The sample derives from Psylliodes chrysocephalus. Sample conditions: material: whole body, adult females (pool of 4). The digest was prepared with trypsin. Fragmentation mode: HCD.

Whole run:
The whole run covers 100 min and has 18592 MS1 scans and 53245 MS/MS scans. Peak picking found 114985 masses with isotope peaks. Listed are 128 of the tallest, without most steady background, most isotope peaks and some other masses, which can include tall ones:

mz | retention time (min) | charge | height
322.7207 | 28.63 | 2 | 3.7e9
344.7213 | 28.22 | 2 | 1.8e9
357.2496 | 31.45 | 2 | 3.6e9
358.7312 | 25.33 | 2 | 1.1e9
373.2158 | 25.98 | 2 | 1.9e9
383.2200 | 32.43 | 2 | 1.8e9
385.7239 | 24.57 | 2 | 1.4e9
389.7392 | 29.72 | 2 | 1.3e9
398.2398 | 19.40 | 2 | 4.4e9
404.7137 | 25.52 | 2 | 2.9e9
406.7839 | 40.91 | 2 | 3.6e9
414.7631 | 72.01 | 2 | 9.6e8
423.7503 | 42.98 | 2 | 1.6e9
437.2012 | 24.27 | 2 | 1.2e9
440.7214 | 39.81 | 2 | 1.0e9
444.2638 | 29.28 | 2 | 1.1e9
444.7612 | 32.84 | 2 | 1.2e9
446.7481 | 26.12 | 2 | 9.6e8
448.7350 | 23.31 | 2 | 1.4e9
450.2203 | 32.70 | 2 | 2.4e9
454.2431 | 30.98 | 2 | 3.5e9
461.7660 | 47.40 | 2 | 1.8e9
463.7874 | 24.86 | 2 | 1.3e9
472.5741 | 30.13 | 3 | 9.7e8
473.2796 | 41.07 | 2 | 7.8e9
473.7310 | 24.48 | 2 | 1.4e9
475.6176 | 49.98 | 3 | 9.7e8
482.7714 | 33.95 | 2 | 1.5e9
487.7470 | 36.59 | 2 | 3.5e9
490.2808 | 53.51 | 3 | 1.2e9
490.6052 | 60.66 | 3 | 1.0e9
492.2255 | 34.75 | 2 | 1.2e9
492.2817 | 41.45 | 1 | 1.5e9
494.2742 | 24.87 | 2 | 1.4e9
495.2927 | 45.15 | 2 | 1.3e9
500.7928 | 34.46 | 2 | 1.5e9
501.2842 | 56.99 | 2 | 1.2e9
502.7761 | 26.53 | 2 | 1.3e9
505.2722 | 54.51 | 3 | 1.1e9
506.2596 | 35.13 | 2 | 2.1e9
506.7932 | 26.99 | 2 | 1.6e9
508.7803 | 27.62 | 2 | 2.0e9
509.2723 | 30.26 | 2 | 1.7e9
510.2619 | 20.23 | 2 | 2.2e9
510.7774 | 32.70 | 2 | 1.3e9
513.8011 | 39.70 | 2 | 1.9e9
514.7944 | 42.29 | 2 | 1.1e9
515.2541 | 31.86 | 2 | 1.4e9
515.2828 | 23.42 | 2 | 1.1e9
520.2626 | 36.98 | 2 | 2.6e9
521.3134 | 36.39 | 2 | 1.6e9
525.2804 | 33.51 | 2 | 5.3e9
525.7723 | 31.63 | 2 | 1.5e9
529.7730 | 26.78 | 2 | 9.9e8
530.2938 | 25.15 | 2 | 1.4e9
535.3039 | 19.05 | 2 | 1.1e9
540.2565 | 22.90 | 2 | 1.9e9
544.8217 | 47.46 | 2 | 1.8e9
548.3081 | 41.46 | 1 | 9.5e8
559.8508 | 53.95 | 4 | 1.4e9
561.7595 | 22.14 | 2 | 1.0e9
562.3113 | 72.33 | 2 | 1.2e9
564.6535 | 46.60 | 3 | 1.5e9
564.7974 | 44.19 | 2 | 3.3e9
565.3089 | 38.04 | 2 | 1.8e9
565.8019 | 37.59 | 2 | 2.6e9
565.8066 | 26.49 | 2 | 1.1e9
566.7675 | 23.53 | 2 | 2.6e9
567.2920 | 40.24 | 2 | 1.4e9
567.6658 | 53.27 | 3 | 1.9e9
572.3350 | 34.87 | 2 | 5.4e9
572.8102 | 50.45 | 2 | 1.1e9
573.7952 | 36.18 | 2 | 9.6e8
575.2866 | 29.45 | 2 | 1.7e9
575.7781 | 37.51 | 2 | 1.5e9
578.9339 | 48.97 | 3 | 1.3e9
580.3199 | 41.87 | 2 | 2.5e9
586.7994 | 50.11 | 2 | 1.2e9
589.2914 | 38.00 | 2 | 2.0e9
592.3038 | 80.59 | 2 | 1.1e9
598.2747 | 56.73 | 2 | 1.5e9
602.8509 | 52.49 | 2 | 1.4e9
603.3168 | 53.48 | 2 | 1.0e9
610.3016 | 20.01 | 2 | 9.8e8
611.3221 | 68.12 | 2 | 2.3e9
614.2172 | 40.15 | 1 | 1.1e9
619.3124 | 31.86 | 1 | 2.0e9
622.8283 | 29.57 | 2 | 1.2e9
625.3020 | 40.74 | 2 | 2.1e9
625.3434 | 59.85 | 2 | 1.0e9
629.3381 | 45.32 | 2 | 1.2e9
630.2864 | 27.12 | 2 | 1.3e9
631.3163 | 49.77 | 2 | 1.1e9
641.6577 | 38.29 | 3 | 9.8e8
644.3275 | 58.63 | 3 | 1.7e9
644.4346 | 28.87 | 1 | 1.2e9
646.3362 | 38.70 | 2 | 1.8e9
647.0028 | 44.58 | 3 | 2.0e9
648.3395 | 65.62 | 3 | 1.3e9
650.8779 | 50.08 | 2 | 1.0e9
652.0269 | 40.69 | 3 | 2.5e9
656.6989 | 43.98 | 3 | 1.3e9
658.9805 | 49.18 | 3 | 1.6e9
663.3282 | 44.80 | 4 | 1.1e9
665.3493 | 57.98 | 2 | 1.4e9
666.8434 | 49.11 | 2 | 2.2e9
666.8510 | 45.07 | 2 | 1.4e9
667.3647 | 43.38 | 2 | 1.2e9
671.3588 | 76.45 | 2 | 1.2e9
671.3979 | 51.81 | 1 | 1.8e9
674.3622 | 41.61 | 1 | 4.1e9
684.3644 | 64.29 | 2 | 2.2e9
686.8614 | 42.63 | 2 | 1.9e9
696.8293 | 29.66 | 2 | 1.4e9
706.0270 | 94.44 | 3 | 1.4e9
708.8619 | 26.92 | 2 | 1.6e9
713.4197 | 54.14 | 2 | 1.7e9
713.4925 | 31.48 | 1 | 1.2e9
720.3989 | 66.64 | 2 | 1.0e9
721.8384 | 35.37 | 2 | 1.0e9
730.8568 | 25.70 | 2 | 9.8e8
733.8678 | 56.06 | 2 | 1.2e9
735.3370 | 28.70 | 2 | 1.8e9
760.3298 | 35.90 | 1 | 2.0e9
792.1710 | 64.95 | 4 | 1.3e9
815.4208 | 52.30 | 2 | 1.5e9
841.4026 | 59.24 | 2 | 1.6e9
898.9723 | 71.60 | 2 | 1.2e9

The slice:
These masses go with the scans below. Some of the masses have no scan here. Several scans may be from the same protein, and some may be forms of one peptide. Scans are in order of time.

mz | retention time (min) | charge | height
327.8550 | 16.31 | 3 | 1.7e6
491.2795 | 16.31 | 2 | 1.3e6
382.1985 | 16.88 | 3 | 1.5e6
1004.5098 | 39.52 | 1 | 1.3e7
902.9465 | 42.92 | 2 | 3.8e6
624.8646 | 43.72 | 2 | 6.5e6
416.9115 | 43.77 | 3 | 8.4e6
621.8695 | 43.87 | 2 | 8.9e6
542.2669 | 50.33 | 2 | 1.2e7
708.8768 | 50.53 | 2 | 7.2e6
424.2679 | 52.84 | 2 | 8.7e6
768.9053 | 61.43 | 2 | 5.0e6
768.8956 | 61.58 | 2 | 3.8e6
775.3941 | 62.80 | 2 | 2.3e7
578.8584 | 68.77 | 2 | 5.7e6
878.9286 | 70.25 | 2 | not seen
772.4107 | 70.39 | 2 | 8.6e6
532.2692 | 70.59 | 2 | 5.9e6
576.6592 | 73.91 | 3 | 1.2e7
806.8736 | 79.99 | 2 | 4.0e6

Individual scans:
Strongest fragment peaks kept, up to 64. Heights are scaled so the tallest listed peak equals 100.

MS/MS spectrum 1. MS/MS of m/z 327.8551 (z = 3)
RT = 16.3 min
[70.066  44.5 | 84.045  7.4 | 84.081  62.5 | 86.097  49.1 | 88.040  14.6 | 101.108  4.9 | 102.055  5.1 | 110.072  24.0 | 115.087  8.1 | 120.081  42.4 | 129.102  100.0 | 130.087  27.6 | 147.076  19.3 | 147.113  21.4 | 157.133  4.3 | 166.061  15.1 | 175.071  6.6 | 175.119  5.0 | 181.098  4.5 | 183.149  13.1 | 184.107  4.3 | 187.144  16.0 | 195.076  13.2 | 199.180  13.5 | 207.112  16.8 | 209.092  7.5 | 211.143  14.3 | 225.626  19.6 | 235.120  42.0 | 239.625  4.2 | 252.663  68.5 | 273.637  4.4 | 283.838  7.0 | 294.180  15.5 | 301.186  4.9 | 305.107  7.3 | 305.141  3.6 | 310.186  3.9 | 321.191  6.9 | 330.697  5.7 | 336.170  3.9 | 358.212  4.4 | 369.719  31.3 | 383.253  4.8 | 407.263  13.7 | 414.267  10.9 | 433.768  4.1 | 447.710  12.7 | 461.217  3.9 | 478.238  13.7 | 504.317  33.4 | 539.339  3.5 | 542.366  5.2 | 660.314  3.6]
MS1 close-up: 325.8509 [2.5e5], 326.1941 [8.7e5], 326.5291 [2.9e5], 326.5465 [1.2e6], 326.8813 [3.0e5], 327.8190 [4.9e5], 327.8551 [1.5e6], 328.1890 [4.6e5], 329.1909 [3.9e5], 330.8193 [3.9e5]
Peaks accounted for:
| m/z | ion |
|---|---|
| 70.066 | P immonium |
| 84.081 | K-NH3 immonium |
| 86.097 | L/I immonium |
| 88.040 | a1 |
| 101.108 | K immonium |
| 110.072 | H immonium |
| 120.081 | F immonium |
| 129.102 | y1-H2O |
| 130.087 | y1-NH3 |
| 147.113 | y1 |
| 183.149 | int(PL-CO) |
| 211.143 | int(PL) |
| 235.120 | int(PH) |
| 239.625 | b4^2 |
| 252.663 | y4^2 |
| 294.180 | y2 |
| 321.191 | y5^2 |
| 358.212 | int(PLF) |
| 369.719 | y6^2 |
| 407.263 | y3 |
| 433.768 | y7^2 |
| 461.217 | b4-NH3 |
| 478.238 | b4 |
| 504.317 | y4 |
Top hit: DKPHPLFK
Assignment confidence: 0.99
Source protein: J domain-containing protein (PSYICH_LOCUS4410, A0A9P0CR77)

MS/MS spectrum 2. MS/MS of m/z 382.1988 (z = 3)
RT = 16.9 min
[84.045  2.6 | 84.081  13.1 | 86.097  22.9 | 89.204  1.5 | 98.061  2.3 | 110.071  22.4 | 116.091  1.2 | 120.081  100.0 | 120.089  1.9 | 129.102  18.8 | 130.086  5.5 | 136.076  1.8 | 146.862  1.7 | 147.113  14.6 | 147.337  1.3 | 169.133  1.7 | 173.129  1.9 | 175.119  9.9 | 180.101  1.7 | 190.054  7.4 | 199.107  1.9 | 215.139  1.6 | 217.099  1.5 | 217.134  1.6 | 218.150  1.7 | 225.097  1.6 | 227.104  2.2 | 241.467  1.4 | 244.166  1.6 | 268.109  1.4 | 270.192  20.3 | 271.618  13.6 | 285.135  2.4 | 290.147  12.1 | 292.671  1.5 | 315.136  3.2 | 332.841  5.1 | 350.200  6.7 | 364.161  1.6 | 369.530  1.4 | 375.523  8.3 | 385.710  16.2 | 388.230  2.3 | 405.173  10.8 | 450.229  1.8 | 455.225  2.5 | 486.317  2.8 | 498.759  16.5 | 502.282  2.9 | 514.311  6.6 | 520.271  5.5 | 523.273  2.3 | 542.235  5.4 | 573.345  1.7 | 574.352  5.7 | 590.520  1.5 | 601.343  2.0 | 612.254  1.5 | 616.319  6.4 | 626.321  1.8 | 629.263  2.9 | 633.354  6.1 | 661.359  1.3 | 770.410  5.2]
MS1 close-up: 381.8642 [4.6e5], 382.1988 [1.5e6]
Peaks accounted for:
| m/z | ion |
|---|---|
| 84.045 | E-H2O immonium |
| 84.081 | K-NH3 immonium |
| 86.097 | L/I immonium |
| 110.071 | H immonium |
| 120.081 | F immonium |
| 129.102 | y1-H2O |
| 130.086 | y1-NH3 |
| 147.113 | y1 |
| 199.107 | int(PE-CO) |
| 217.134 | a2 |
| 218.150 | y2 |
| 227.104 | int(PE) |
| 332.841 | y9^3 |
| 364.161 | int(PEH) |
| 385.710 | y7^2 |
| 450.229 | y8^2 |
| 498.759 | y9^2 |
| 520.271 | y5 |
| 616.319 | y6-NH3 |
| 633.354 | y6 |
| 770.410 | y7 |
Top hit: FPEHLSQSAK via the M+1 peak
Assignment confidence: 0.99
Source protein: J domain-containing protein (PSYICH_LOCUS4410, A0A9P0CR77)

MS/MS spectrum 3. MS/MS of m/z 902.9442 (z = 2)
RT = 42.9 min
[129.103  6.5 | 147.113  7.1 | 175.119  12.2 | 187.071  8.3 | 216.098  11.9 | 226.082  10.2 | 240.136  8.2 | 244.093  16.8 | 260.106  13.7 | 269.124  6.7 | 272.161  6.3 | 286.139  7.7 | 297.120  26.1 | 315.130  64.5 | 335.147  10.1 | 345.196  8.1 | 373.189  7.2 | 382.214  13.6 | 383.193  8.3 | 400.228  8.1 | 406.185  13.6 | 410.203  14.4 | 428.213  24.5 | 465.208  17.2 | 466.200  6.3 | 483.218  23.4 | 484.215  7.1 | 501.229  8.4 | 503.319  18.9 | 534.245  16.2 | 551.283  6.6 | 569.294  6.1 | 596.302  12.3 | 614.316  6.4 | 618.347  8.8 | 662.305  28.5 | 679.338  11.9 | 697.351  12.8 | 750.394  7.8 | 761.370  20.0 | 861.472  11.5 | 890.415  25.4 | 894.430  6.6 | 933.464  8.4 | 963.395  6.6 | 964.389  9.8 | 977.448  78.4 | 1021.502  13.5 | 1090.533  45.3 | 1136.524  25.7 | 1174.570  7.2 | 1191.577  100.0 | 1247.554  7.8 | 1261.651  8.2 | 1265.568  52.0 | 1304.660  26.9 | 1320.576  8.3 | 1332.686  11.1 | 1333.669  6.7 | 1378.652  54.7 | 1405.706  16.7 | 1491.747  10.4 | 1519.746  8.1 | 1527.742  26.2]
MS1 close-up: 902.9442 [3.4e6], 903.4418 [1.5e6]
Peaks accounted for:
| m/z | ion |
|---|---|
| 175.119 | y1 |
| 187.071 | b2 |
| 216.098 | int(NT) |
| 286.139 | b3 |
| 335.147 | y2 |
| 406.185 | y3 |
| 483.218 | b5-H2O |
| 501.229 | b5 |
| 534.245 | y4 |
| 614.316 | b6 |
| 662.305 | y5 |
| 697.351 | b7-H2O |
| 761.370 | y6 |
| 890.415 | y7 |
| 894.430 | p-NH3^2 |
| 977.448 | y8 |
| 1090.533 | y9 |
| 1191.577 | y10 |
| 1304.660 | y11 |
| 1405.706 | y12 |
| 1519.746 | y13 |
Top hit: EGVNTLTLSEVQQAC(cam)R
Assignment confidence: 0.99
Source protein: Mitochondrial proton/calcium exchanger protein (PSYICH_LOCUS748, A0A9P0CIM1)

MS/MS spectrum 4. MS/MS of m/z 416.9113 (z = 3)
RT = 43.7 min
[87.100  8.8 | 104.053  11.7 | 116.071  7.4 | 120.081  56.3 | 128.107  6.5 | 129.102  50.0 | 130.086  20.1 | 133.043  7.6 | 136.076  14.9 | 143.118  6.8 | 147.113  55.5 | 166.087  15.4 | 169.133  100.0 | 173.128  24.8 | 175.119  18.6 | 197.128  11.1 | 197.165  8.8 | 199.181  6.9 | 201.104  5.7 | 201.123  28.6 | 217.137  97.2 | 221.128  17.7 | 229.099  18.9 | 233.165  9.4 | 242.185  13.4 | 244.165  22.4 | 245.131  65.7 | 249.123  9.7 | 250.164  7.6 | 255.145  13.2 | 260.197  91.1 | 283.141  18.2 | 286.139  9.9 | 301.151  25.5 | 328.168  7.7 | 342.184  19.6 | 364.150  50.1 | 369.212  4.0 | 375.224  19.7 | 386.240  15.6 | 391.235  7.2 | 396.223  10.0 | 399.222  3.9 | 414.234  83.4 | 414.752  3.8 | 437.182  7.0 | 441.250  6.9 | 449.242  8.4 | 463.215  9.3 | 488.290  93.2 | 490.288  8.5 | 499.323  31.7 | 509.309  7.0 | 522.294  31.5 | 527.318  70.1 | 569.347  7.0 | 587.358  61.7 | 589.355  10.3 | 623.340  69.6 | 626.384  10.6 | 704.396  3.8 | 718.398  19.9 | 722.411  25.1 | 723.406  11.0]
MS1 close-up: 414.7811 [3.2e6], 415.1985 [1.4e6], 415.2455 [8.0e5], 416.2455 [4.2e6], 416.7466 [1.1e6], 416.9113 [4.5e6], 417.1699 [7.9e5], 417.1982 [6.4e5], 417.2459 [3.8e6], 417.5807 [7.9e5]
Peaks accounted for:
| m/z | ion |
|---|---|
| 120.081 | F immonium |
| 129.102 | y1-H2O |
| 130.086 | y1-NH3 |
| 147.113 | y1 |
| 242.185 | y2-H2O |
| 260.197 | y2 |
| 283.141 | b3-H2O |
| 286.139 | int(GDL) |
| 301.151 | b3 |
| 364.150 | int(TFD) |
| 375.224 | y3 |
| 386.240 | a4 |
| 396.223 | b4-H2O |
| 399.222 | int(GDLI) |
| 414.234 | b4 |
| 463.215 | int(VTFD) |
| 499.323 | a5 |
| 509.309 | b5-H2O |
| 522.294 | y4 |
| 527.318 | b5 |
| 623.340 | y5 |
| 626.384 | b6 |
| 704.396 | y6-H2O |
| 722.411 | y6 |
Top hit: KGDLIVTFDIK
Assignment confidence: 0.99
Source protein: J domain-containing protein (PSYICH_LOCUS4410, A0A9P0CR77)
Looks chimeric with: LMVPMLK, charge 2, m/z 416.25; its peaks: b2 245.131, y3 391.235, b4 441.250, y4 488.290, y5 587.358, y6 718.398

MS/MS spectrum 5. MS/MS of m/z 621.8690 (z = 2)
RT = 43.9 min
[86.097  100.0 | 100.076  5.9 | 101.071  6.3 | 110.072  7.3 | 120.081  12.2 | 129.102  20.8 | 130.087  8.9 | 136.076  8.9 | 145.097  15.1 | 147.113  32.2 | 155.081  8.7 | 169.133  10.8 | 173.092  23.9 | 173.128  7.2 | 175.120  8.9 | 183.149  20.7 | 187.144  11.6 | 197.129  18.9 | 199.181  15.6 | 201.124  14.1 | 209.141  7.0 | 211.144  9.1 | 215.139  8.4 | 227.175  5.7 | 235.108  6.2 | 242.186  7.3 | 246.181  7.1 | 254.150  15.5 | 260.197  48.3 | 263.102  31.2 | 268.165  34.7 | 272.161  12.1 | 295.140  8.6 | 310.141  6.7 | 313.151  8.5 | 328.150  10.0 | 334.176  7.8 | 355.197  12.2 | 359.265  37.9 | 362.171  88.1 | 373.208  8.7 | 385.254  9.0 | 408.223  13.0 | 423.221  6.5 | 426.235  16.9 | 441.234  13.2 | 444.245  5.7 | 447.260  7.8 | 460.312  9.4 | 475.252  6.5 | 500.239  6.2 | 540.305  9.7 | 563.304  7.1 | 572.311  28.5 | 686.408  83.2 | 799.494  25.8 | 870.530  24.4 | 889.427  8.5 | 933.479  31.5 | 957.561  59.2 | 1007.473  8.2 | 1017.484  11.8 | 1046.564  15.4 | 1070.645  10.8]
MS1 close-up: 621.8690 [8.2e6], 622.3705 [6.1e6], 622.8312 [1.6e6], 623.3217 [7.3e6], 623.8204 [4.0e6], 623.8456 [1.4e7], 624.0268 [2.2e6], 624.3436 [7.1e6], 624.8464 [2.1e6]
Peaks accounted for:
| m/z | ion |
|---|---|
| 86.097 | L/I immonium |
| 129.102 | y1-H2O |
| 130.087 | y1-NH3 |
| 145.097 | a2 |
| 147.113 | y1 |
| 155.081 | b2-H2O |
| 173.092 | b2 |
| 173.128 | int(IS-CO) |
| 183.149 | int(LP-CO) |
| 187.144 | int(TI-CO) |
| 197.129 | int(TI-H2O) |
| 201.124 | int(IS) |
| 211.144 | int(LP) |
| 215.139 | int(TI) |
| 246.181 | y2 |
| 254.150 | int(ISA-H2O) |
| 268.165 | b3-H2O |
| 272.161 | int(ISA) |
| 310.141 | int(PET-H2O) |
| 328.150 | int(PET) |
| 355.197 | b4-H2O |
| 359.265 | y3 |
| 373.208 | b4 |
| 426.235 | b5-H2O |
| 441.234 | int(LPET) |
| 444.245 | b5 |
| 460.312 | y4 |
| 540.305 | int(PETIV) |
| 686.408 | y6 |
| 799.494 | y7 |
| 870.530 | y8 |
| 957.561 | y9 |
| 1070.645 | y10 |
Top hit: ATISALPETIVK
Assignment confidence: 0.99
Source protein: Mitochondrial proton/calcium exchanger protein (PSYICH_LOCUS748, A0A9P0CIM1)

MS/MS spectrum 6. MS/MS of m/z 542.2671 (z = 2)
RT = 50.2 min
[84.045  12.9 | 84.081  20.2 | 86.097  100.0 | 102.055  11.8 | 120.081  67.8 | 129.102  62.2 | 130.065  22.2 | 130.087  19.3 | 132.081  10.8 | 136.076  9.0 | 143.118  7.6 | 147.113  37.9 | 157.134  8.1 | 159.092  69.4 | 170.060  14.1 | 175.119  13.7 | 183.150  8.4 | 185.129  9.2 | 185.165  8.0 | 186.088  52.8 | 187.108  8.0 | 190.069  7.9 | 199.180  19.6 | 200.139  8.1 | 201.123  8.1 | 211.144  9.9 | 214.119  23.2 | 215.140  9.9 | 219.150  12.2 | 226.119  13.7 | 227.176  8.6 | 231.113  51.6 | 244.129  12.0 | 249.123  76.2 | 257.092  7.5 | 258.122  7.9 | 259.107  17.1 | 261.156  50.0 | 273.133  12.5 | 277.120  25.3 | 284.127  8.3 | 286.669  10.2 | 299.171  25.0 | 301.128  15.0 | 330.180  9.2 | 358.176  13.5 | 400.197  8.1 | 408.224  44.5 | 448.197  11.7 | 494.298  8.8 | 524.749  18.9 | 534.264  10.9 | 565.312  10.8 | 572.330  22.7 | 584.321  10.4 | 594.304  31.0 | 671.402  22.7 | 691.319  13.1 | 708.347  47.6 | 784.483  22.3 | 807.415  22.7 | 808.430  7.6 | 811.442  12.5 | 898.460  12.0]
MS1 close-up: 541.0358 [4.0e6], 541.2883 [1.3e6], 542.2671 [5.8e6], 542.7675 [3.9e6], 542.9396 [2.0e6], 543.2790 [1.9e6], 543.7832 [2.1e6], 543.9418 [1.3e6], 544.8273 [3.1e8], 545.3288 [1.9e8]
Peaks accounted for:
| m/z | ion |
|---|---|
| 84.045 | E-H2O immonium |
| 84.081 | K-NH3 immonium |
| 102.055 | a1 |
| 120.081 | F immonium |
| 129.102 | y1-H2O |
| 130.087 | y1-NH3 |
| 147.113 | y1 |
| 159.092 | W immonium |
| 214.119 | int(VN) |
| 244.129 | y2-NH3 |
| 249.123 | a2 |
| 259.107 | b2-H2O |
| 261.156 | y2 |
| 273.133 | int(NW-CO) |
| 277.120 | b2 |
| 301.128 | int(NW) |
| 358.176 | b3-H2O |
| 400.197 | int(VNW) |
| 408.224 | y3 |
| 448.197 | int(NWF) |
| 594.304 | y4 |
| 691.319 | y5-NH3 |
| 708.347 | y5 |
| 807.415 | y6 |
Top hit: EFVNWFNK
Assignment confidence: 0.99
Source protein: Mitochondrial proton/calcium exchanger protein (PSYICH_LOCUS748, A0A9P0CIM1)

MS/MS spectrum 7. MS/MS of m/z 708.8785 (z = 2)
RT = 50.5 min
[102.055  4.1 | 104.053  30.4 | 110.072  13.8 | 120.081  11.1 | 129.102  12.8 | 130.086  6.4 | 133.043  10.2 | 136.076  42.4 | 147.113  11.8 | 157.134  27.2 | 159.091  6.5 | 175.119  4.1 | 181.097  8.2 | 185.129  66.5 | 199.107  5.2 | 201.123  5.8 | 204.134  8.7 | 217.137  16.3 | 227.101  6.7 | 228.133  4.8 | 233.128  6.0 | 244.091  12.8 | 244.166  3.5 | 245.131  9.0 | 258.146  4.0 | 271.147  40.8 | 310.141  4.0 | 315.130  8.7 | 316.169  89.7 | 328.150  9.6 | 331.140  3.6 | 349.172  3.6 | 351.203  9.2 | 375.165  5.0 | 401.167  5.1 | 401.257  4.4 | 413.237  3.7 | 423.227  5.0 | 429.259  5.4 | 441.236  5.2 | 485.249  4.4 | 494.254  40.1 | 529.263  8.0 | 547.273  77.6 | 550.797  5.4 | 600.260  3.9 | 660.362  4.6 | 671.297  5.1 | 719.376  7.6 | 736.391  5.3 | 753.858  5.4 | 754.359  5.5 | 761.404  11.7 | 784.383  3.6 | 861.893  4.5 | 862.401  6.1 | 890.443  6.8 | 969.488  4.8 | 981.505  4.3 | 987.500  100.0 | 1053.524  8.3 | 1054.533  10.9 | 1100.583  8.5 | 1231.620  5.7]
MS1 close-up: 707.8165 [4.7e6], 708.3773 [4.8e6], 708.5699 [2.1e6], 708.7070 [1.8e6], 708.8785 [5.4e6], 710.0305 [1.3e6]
Peaks accounted for:
| m/z | ion |
|---|---|
| 102.055 | E immonium |
| 104.053 | M immonium |
| 129.102 | y1-H2O |
| 130.086 | y1-NH3 |
| 147.113 | y1 |
| 157.134 | a2 |
| 181.097 | int(PT-H2O) |
| 185.129 | b2 |
| 199.107 | int(PT) |
| 217.137 | int(LM-CO) |
| 227.101 | int(PE) |
| 245.131 | int(LM) |
| 310.141 | int(PET-H2O) |
| 316.169 | b3 |
| 328.150 | int(PET) |
| 349.172 | y3 |
| 401.167 | int(PTSD) |
| 413.237 | int(TIPT) |
| 441.236 | int(LPET) |
| 485.249 | y9-H2O^2 |
| 494.254 | y9^2 |
| 529.263 | y5-H2O |
| 547.273 | y5 |
| 550.797 | y10^2 |
| 660.362 | y6 |
| 761.404 | y7 |
| 890.443 | y8 |
| 969.488 | y9-H2O |
| 987.500 | y9 |
| 1100.583 | y10 |
| 1231.620 | y11 |
Top hit: ALMLPETIPTSDK via the M+1 peak
Assignment confidence: 0.99
Source protein: Mitochondrial proton/calcium exchanger protein (PSYICH_LOCUS748, A0A9P0CIM1)

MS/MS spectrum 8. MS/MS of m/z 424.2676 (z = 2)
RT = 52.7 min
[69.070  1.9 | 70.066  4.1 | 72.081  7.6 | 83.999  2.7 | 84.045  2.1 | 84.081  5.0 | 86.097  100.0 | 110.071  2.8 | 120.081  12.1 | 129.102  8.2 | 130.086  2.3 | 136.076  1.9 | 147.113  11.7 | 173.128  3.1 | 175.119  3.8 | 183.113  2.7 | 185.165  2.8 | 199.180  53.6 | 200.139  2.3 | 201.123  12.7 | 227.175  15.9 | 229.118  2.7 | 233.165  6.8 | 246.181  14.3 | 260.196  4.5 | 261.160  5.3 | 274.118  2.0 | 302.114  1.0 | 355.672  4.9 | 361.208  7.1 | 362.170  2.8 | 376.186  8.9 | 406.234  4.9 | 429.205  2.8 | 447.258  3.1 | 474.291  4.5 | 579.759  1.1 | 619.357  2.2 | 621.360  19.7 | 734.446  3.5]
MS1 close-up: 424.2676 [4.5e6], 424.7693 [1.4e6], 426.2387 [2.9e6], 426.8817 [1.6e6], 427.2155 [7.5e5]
Peaks accounted for:
| m/z | ion |
|---|---|
| 72.081 | V immonium |
| 84.081 | K-NH3 immonium |
| 86.097 | L/I immonium |
| 120.081 | F immonium |
| 129.102 | y1-H2O |
| 130.086 | y1-NH3 |
| 147.113 | y1 |
| 199.180 | a2 |
| 201.123 | int(ID-CO) |
| 227.175 | b2 |
| 229.118 | int(ID) |
| 233.165 | int(LF-CO) |
| 246.181 | y2 |
| 261.160 | int(LF) |
| 361.208 | y3 |
| 376.186 | int(FID) |
| 474.291 | y4 |
| 621.360 | y5 |
| 734.446 | y6 |
Top hit: LLFIDVK
Assignment confidence: 0.98
Source protein: Mitochondrial proton/calcium exchanger protein (PSYICH_LOCUS748, A0A9P0CIM1)

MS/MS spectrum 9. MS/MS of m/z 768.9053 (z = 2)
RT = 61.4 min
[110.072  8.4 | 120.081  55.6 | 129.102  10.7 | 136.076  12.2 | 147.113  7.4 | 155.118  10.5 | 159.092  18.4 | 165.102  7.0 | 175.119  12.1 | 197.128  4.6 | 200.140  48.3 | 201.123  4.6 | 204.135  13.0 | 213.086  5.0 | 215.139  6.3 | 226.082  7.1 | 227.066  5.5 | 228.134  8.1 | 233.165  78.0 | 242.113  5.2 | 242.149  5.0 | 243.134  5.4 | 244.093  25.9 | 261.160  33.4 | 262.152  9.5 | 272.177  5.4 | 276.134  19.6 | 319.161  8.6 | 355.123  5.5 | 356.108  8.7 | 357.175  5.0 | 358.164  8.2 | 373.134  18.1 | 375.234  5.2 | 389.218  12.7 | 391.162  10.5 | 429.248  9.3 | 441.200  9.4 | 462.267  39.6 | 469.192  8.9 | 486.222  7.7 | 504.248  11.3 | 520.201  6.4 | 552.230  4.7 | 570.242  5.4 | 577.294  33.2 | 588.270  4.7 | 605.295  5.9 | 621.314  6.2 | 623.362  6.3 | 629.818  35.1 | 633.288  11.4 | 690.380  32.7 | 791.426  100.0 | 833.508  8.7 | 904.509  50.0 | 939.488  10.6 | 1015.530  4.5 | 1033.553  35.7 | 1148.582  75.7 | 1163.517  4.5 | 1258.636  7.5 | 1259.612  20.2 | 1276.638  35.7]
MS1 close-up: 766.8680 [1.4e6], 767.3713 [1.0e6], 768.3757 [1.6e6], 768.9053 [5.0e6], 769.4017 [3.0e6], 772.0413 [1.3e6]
Peaks accounted for:
| m/z | ion |
|---|---|
| 120.081 | F immonium |
| 175.119 | y1 |
| 197.128 | int(IT-H2O) |
| 201.123 | int(SL) |
| 215.139 | int(IT) |
| 233.165 | a2 |
| 243.134 | int(EI) |
| 244.093 | int(QD) |
| 261.160 | b2 |
| 262.152 | y2 |
| 276.134 | int(FQ) |
| 355.123 | int(QDE-H2O) |
| 358.164 | int(DEI) |
| 373.134 | int(QDE) |
| 375.234 | y3 |
| 389.218 | b3 |
| 391.162 | int(FQD) |
| 462.267 | y4 |
| 486.222 | int(QDEI) |
| 504.248 | b4 |
| 520.201 | int(FQDE) |
| 577.294 | y5 |
| 605.295 | a5 |
| 629.818 | y11-H2O^2 |
| 633.288 | b5 |
| 690.380 | y6 |
| 791.426 | y7 |
| 904.509 | y8 |
| 1033.553 | y9 |
| 1148.582 | y10 |
| 1259.612 | y11-NH3 |
| 1276.638 | y11 |
Top hit: LFQDEITLDSLSR
Assignment confidence: 0.90
Source protein: Mitochondrial proton/calcium exchanger protein (PSYICH_LOCUS748, A0A9P0CIM1)

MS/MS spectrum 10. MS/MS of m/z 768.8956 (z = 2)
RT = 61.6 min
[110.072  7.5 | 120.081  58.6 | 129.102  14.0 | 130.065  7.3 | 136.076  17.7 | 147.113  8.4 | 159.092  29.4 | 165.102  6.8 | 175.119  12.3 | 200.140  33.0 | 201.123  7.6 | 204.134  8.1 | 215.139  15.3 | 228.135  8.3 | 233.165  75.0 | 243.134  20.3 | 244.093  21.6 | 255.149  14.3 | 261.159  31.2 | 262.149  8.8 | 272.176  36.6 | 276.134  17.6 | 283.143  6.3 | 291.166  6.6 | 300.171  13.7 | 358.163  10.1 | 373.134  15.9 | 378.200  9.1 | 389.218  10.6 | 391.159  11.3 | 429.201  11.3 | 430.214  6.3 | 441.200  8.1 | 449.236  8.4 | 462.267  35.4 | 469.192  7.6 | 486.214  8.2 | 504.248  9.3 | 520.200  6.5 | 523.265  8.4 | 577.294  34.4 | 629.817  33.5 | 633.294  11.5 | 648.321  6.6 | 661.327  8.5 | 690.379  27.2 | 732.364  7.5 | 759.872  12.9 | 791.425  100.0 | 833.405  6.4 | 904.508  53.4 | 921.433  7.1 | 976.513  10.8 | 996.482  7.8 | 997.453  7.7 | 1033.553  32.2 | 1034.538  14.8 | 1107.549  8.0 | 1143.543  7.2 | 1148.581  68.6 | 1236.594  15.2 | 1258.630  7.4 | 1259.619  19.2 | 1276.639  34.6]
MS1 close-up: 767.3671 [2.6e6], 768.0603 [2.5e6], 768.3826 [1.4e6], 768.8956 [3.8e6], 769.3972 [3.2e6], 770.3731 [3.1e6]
The same precursor as scan 9 and at about the same time. The peaks in common include scan 9's y4, y5, y6, y7, y8, y9, y10 and y11.
Peaks accounted for:
| m/z | ion |
|---|---|
| 120.081 | F immonium |
| 175.119 | y1 |
| 201.123 | int(SL) |
| 215.139 | int(IT) |
| 233.165 | a2 |
| 243.134 | int(EI) |
| 244.093 | int(QD) |
| 261.159 | b2 |
| 262.149 | y2 |
| 276.134 | int(FQ) |
| 358.163 | int(DEI) |
| 373.134 | int(QDE) |
| 389.218 | b3 |
| 391.159 | int(FQD) |
| 462.267 | y4 |
| 504.248 | b4 |
| 577.294 | y5 |
| 629.817 | y11-H2O^2 |
| 633.294 | b5 |
| 690.379 | y6 |
| 791.425 | y7 |
| 904.508 | y8 |
| 1033.553 | y9 |
| 1148.581 | y10 |
| 1258.630 | b11-NH3 |
| 1259.619 | y11-NH3 |
| 1276.639 | y11 |
Top hit: LFQDEITLDSLSR
Assignment confidence: 0.99
Source protein: Mitochondrial proton/calcium exchanger protein (PSYICH_LOCUS748, A0A9P0CIM1)

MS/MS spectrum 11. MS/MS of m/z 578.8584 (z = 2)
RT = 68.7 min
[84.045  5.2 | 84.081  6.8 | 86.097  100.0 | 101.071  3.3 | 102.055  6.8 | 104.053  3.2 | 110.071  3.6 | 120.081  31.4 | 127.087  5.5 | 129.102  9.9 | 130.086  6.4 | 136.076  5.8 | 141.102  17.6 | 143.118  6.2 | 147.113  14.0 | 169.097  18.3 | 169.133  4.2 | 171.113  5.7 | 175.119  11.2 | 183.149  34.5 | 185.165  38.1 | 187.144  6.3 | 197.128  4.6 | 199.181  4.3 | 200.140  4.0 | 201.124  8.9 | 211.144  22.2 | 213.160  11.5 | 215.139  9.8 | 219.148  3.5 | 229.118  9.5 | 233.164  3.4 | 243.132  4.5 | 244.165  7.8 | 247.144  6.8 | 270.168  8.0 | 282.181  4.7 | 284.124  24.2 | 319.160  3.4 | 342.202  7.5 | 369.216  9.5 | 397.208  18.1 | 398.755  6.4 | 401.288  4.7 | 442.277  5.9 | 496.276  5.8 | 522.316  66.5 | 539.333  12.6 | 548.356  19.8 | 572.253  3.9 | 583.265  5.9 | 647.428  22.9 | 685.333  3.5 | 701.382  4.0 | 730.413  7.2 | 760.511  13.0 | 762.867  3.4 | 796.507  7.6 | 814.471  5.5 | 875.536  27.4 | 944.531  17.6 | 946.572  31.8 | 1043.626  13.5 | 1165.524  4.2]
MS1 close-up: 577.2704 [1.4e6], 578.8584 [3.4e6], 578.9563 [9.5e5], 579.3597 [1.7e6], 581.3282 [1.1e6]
Peaks accounted for:
| m/z | ion |
|---|---|
| 86.097 | L/I immonium |
| 120.081 | F immonium |
| 141.102 | int(PA-CO) |
| 169.097 | int(PA) |
| 175.119 | y1 |
| 183.149 | a2 |
| 185.165 | int(IV-CO) |
| 201.124 | int(DI-CO) |
| 211.144 | b2 |
| 213.160 | int(IV) |
| 219.148 | int(VF-CO) |
| 229.118 | int(DI) |
| 247.144 | int(VF) |
| 282.181 | b3 |
| 284.124 | int(PAD) |
| 369.216 | a4 |
| 397.208 | b4 |
| 401.288 | y3 |
| 496.276 | int(PADIV) |
| 522.316 | y9^2 |
| 548.356 | y4 |
| 647.428 | y5 |
| 760.511 | y6 |
| 875.536 | y7 |
| 946.572 | y8 |
| 1043.626 | y9 |
Top hit: IPADIVFIIR
Assignment confidence: 0.99
Source protein: J domain-containing protein (PSYICH_LOCUS4410, A0A9P0CR77)

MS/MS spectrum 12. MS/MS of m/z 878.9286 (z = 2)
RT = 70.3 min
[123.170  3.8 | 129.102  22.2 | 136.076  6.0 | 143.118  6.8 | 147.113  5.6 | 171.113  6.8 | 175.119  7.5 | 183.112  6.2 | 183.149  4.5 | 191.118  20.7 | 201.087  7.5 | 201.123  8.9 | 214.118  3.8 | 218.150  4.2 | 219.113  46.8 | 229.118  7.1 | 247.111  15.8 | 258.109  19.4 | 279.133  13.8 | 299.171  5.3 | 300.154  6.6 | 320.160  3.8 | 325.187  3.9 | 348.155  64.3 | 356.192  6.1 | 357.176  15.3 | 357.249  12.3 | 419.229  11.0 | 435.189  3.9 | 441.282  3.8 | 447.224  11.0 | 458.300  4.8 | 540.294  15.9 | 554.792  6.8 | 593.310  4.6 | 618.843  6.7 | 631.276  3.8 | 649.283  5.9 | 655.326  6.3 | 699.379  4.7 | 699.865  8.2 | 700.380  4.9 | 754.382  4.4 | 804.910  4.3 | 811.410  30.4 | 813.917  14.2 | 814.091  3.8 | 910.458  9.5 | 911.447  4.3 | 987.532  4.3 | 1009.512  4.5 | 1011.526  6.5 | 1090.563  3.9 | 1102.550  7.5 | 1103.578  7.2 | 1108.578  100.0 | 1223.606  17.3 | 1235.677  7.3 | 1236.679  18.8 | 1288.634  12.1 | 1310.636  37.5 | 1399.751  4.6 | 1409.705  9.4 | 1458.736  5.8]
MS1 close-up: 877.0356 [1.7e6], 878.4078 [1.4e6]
Peaks accounted for:
| m/z | ion |
|---|---|
| 175.119 | y1 |
| 183.112 | int(TV-H2O) |
| 191.118 | a2 |
| 201.087 | int(AE) |
| 201.123 | int(TV) |
| 219.113 | b2 |
| 229.118 | int(EV) |
| 300.154 | int(AEV) |
| 320.160 | a3 |
| 348.155 | b3 |
| 419.229 | a4 |
| 447.224 | b4 |
| 540.294 | y4 |
| 554.792 | y10^2 |
| 631.276 | b6-H2O |
| 649.283 | b6 |
| 655.326 | y5 |
| 754.382 | y6 |
| 811.410 | y7 |
| 1011.526 | y9 |
| 1090.563 | y10-H2O |
| 1102.550 | b11 |
| 1108.578 | y10 |
| 1223.606 | y11 |
| 1310.636 | y12 |
| 1409.705 | y13 |
Top hit: FAEVSDPTVGVDFFAR
Assignment confidence: 0.99
Source protein: Ras-related protein Rab-39B (PSYICH_LOCUS2407, A0A9P0CMA9)

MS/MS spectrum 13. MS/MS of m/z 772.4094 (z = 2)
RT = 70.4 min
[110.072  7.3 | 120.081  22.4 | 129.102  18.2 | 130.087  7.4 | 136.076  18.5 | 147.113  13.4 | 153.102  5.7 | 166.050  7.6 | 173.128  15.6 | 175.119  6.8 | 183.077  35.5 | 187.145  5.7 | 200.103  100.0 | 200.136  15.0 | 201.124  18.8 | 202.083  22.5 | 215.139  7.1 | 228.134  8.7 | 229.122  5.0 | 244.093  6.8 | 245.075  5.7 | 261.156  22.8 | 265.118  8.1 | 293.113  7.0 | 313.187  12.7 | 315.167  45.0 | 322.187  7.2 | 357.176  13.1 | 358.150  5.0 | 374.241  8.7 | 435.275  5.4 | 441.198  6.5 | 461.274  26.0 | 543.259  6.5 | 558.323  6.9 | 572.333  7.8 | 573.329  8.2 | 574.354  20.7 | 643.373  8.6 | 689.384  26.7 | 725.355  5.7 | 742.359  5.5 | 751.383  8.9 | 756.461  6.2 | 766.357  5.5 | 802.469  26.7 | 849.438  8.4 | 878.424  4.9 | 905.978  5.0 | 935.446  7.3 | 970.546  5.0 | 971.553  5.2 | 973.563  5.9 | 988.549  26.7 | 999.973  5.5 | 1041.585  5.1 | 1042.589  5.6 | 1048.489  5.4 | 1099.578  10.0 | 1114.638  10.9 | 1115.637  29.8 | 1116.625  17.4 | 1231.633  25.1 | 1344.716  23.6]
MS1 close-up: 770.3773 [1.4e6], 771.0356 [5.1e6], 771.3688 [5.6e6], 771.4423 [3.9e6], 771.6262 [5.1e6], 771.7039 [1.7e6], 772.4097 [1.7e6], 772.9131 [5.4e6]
Peaks accounted for:
| m/z | ion |
|---|---|
| 129.102 | y1-H2O |
| 130.087 | y1-NH3 |
| 147.113 | y1 |
| 173.128 | int(LS-CO) |
| 183.077 | b2-NH3 |
| 200.103 | b2 |
| 201.124 | int(LS) |
| 228.134 | int(LN) |
| 244.093 | int(DQ) |
| 261.156 | y2 |
| 313.187 | b3 |
| 315.167 | int(SLN) |
| 357.176 | int(QLD) |
| 374.241 | y3 |
| 461.274 | y4 |
| 543.259 | int(LDQW) |
| 574.354 | y5 |
| 689.384 | y6 |
| 742.359 | b6 |
| 802.469 | y7 |
| 970.546 | y8-H2O |
| 971.553 | y8-H2O+i |
| 988.549 | y8 |
| 1099.578 | y9-NH3 |
| 1231.633 | y10 |
| 1344.716 | y11 |
Top hit: AQLDQWLDLSLNK
Assignment confidence: 0.99
Source protein: Mitochondrial proton/calcium exchanger protein (PSYICH_LOCUS748, A0A9P0CIM1)

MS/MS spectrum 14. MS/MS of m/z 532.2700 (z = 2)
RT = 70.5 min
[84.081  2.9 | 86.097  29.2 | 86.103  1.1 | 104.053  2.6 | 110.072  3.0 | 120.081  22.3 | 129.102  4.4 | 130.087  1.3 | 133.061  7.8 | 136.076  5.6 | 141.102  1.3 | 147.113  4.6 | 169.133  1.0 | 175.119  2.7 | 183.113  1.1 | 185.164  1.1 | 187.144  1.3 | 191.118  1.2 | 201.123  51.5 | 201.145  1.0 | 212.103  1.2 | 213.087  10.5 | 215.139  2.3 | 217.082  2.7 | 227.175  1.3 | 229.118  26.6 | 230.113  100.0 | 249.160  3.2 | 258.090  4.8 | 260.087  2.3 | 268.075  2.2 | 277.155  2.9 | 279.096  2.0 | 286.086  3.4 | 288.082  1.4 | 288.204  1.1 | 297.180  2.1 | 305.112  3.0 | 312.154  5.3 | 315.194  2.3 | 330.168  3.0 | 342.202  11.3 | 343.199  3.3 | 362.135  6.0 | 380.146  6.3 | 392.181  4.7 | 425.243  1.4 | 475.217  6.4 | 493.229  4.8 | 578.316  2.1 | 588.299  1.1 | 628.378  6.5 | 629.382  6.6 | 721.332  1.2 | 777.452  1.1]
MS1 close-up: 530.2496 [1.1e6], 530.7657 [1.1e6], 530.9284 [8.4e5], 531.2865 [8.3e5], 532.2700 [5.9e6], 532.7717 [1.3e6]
Peaks accounted for:
| m/z | ion |
|---|---|
| 86.097 | L/I immonium |
| 133.061 | y1 |
| 136.076 | Y immonium |
| 187.144 | int(TL-CO) |
| 201.123 | a2 |
| 212.103 | y2-H2O |
| 213.087 | y2-NH3 |
| 215.139 | int(TL) |
| 217.082 | int(DT) |
| 227.175 | int(IL) |
| 229.118 | b2 |
| 230.113 | y2 |
| 249.160 | int(LY-CO) |
| 277.155 | int(LY) |
| 279.096 | int(YD) |
| 312.154 | int(DTL-H2O) |
| 330.168 | int(DTL) |
| 342.202 | b3 |
| 343.199 | y3 |
| 362.135 | int(YDT-H2O) |
| 380.146 | int(YDT) |
| 392.181 | int(LYD) |
| 493.229 | int(LYDT) |
Top hit: DILYDTLPN
Assignment confidence: 0.95
Source protein: J domain-containing protein (PSYICH_LOCUS4410, A0A9P0CR77)

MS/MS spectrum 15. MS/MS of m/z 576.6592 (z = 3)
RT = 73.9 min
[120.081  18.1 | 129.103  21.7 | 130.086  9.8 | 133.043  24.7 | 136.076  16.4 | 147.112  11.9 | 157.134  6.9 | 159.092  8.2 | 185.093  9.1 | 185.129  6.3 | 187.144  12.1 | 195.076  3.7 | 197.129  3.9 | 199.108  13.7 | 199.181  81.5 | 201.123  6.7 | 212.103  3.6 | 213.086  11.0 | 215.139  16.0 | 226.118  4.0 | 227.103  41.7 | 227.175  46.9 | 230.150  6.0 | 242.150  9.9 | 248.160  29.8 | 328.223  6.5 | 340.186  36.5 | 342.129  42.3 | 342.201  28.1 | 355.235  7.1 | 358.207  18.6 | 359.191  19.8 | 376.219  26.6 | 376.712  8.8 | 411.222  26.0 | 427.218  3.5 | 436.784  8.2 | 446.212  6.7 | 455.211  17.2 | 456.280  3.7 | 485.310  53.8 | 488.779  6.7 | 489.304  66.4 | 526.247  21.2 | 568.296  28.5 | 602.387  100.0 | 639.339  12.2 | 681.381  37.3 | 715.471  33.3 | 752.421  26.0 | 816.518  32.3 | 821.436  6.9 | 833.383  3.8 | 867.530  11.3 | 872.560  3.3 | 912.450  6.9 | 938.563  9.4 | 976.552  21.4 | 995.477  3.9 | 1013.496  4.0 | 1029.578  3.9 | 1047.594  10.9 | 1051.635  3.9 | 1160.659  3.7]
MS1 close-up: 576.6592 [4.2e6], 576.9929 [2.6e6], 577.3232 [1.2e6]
Peaks accounted for:
| m/z | ion |
|---|---|
| 129.103 | y1-H2O |
| 130.086 | y1-NH3 |
| 133.043 | C(cam) immonium |
| 147.112 | y1 |
| 157.134 | int(LA-CO) |
| 185.093 | int(DP-CO) |
| 185.129 | int(LA) |
| 187.144 | int(TI-CO) |
| 197.129 | int(TI-H2O) |
| 199.108 | int(PE-CO) |
| 199.181 | a2 |
| 213.086 | int(DP) |
| 215.139 | int(TI) |
| 227.103 | int(PE) |
| 227.175 | b2 |
| 230.150 | y2-H2O |
| 242.150 | int(LQ) |
| 248.160 | y2 |
| 328.223 | int(TIL) |
| 340.186 | int(PEL) |
| 342.129 | int(DPE) |
| 342.201 | b3 |
| 355.235 | int(LLQ) |
| 358.207 | y3-H2O |
| 359.191 | y3-NH3 |
| 376.219 | y3 |
| 411.222 | int(PELA) |
| 455.211 | int(LDPE) |
| 456.280 | int(LLQT) |
| 488.779 | y8^2 |
| 489.304 | y4 |
| 568.296 | b5 |
| 602.387 | y5 |
| 681.381 | b6 |
| 715.471 | y6 |
| 752.421 | b7 |
| 816.518 | y7 |
| 912.450 | b8 |
| 976.552 | y8 |
| 1013.496 | b9 |
| 1029.578 | y9-H2O |
| 1047.594 | y9 |
Top hit: ILDPELAC(cam)TILLQTK
Assignment confidence: 0.99
Source protein: Saposin B-type domain-containing protein (PSYICH_LOCUS11030, A0A9P0D3A0)

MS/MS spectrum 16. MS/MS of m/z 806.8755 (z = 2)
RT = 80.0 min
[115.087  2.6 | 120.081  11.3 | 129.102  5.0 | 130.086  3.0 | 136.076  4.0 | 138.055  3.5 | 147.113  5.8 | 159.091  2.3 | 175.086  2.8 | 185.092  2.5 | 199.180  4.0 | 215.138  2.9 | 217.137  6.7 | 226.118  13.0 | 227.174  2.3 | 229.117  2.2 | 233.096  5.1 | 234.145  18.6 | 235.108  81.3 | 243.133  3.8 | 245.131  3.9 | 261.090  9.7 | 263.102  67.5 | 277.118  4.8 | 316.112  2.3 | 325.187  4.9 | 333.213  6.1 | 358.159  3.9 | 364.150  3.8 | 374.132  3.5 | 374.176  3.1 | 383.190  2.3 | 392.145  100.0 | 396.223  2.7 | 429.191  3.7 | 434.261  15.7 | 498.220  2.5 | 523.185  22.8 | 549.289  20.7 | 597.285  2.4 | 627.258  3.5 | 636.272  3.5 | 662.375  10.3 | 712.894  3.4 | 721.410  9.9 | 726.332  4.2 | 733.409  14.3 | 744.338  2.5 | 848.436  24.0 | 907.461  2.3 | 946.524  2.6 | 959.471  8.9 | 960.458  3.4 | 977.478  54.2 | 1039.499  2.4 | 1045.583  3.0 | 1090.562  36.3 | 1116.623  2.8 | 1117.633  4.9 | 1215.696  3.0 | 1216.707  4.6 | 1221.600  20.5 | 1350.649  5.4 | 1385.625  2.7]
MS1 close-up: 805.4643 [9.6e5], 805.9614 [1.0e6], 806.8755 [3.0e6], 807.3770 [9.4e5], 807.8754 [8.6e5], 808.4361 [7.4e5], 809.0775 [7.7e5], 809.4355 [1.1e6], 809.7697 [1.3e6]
Peaks accounted for:
| m/z | ion |
|---|---|
| 120.081 | F immonium |
| 129.102 | y1-H2O |
| 130.086 | y1-NH3 |
| 147.113 | y1 |
| 215.138 | int(IE-CO) |
| 217.137 | int(MI-CO) |
| 229.117 | int(ID) |
| 233.096 | int(EM-CO) |
| 234.145 | y2 |
| 235.108 | a2 |
| 243.133 | int(IE) |
| 245.131 | int(MI) |
| 261.090 | int(EM) |
| 263.102 | b2 |
| 277.118 | int(FE) |
| 316.112 | int(EDA) |
| 333.213 | y3 |
| 358.159 | int(IED) |
| 364.150 | a3 |
| 374.132 | b3-H2O |
| 374.176 | int(EMI) |
| 392.145 | b3 |
| 434.261 | y4 |
| 523.185 | b4 |
| 549.289 | y5 |
| 636.272 | b5 |
| 662.375 | y6 |
| 733.409 | y7 |
| 848.436 | y8 |
| 959.471 | y9-H2O |
| 960.458 | y9-NH3 |
| 977.478 | y9 |
| 1090.562 | y10 |
| 1221.600 | y11 |
| 1350.649 | y12 |
Top hit: DFEMIEDAIDTVSK
Assignment confidence: 0.99
Source protein: Mitochondrial proton/calcium exchanger protein (PSYICH_LOCUS748, A0A9P0CIM1)

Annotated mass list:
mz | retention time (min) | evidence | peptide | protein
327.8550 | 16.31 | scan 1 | DKPHPLFK | J domain-containing protein (A0A9P0CR77)
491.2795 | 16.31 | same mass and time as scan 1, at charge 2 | DKPHPLFK | J domain-containing protein (A0A9P0CR77)
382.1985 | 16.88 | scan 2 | FPEHLSQSAK via the M+1 peak | J domain-containing protein (A0A9P0CR77)
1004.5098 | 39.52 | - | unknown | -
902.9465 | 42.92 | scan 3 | EGVNTLTLSEVQQAC(cam)R | Mitochondrial proton/calcium exchanger protein (A0A9P0CIM1)
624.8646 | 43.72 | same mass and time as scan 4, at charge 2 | KGDLIVTFDIK | J domain-containing protein (A0A9P0CR77)
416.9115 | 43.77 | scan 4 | KGDLIVTFDIK | J domain-containing protein (A0A9P0CR77)
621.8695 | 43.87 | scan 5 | ATISALPETIVK | Mitochondrial proton/calcium exchanger protein (A0A9P0CIM1)
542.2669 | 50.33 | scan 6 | EFVNWFNK | Mitochondrial proton/calcium exchanger protein (A0A9P0CIM1)
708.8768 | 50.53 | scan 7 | ALMLPETIPTSDK via the M+1 peak | Mitochondrial proton/calcium exchanger protein (A0A9P0CIM1)
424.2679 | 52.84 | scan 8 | LLFIDVK | Mitochondrial proton/calcium exchanger protein (A0A9P0CIM1)
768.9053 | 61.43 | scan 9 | LFQDEITLDSLSR | Mitochondrial proton/calcium exchanger protein (A0A9P0CIM1)
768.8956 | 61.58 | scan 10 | LFQDEITLDSLSR | Mitochondrial proton/calcium exchanger protein (A0A9P0CIM1)
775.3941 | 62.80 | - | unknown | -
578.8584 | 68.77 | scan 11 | IPADIVFIIR | J domain-containing protein (A0A9P0CR77)
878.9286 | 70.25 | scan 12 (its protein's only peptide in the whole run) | FAEVSDPTVGVDFFAR | Ras-related protein Rab-39B (A0A9P0CMA9) (rests on one peptide)
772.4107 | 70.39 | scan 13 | AQLDQWLDLSLNK | Mitochondrial proton/calcium exchanger protein (A0A9P0CIM1)
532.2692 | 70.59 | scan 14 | DILYDTLPN | J domain-containing protein (A0A9P0CR77)
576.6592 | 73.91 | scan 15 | ILDPELAC(cam)TILLQTK | Saposin B-type domain-containing protein (A0A9P0D3A0)
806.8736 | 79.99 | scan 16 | DFEMIEDAIDTVSK | Mitochondrial proton/calcium exchanger protein (A0A9P0CIM1)

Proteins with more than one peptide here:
- Scans 1, 2, 4, 11 and 14: 5 peptides of J domain-containing protein (PSYICH_LOCUS4410, A0A9P0CR77). These scans cover residues 244-261 and 325-354 of its 354 residues.
- Scans 3, 5, 6, 7, 8, 9, 10, 13 and 16: 8 peptides of Mitochondrial proton/calcium exchanger protein (PSYICH_LOCUS748, A0A9P0CIM1). These scans cover residues 144-150, 259-266, 285-297, 339-354, 370-382, 394-406, 409-420 and 512-525 of its 771 residues.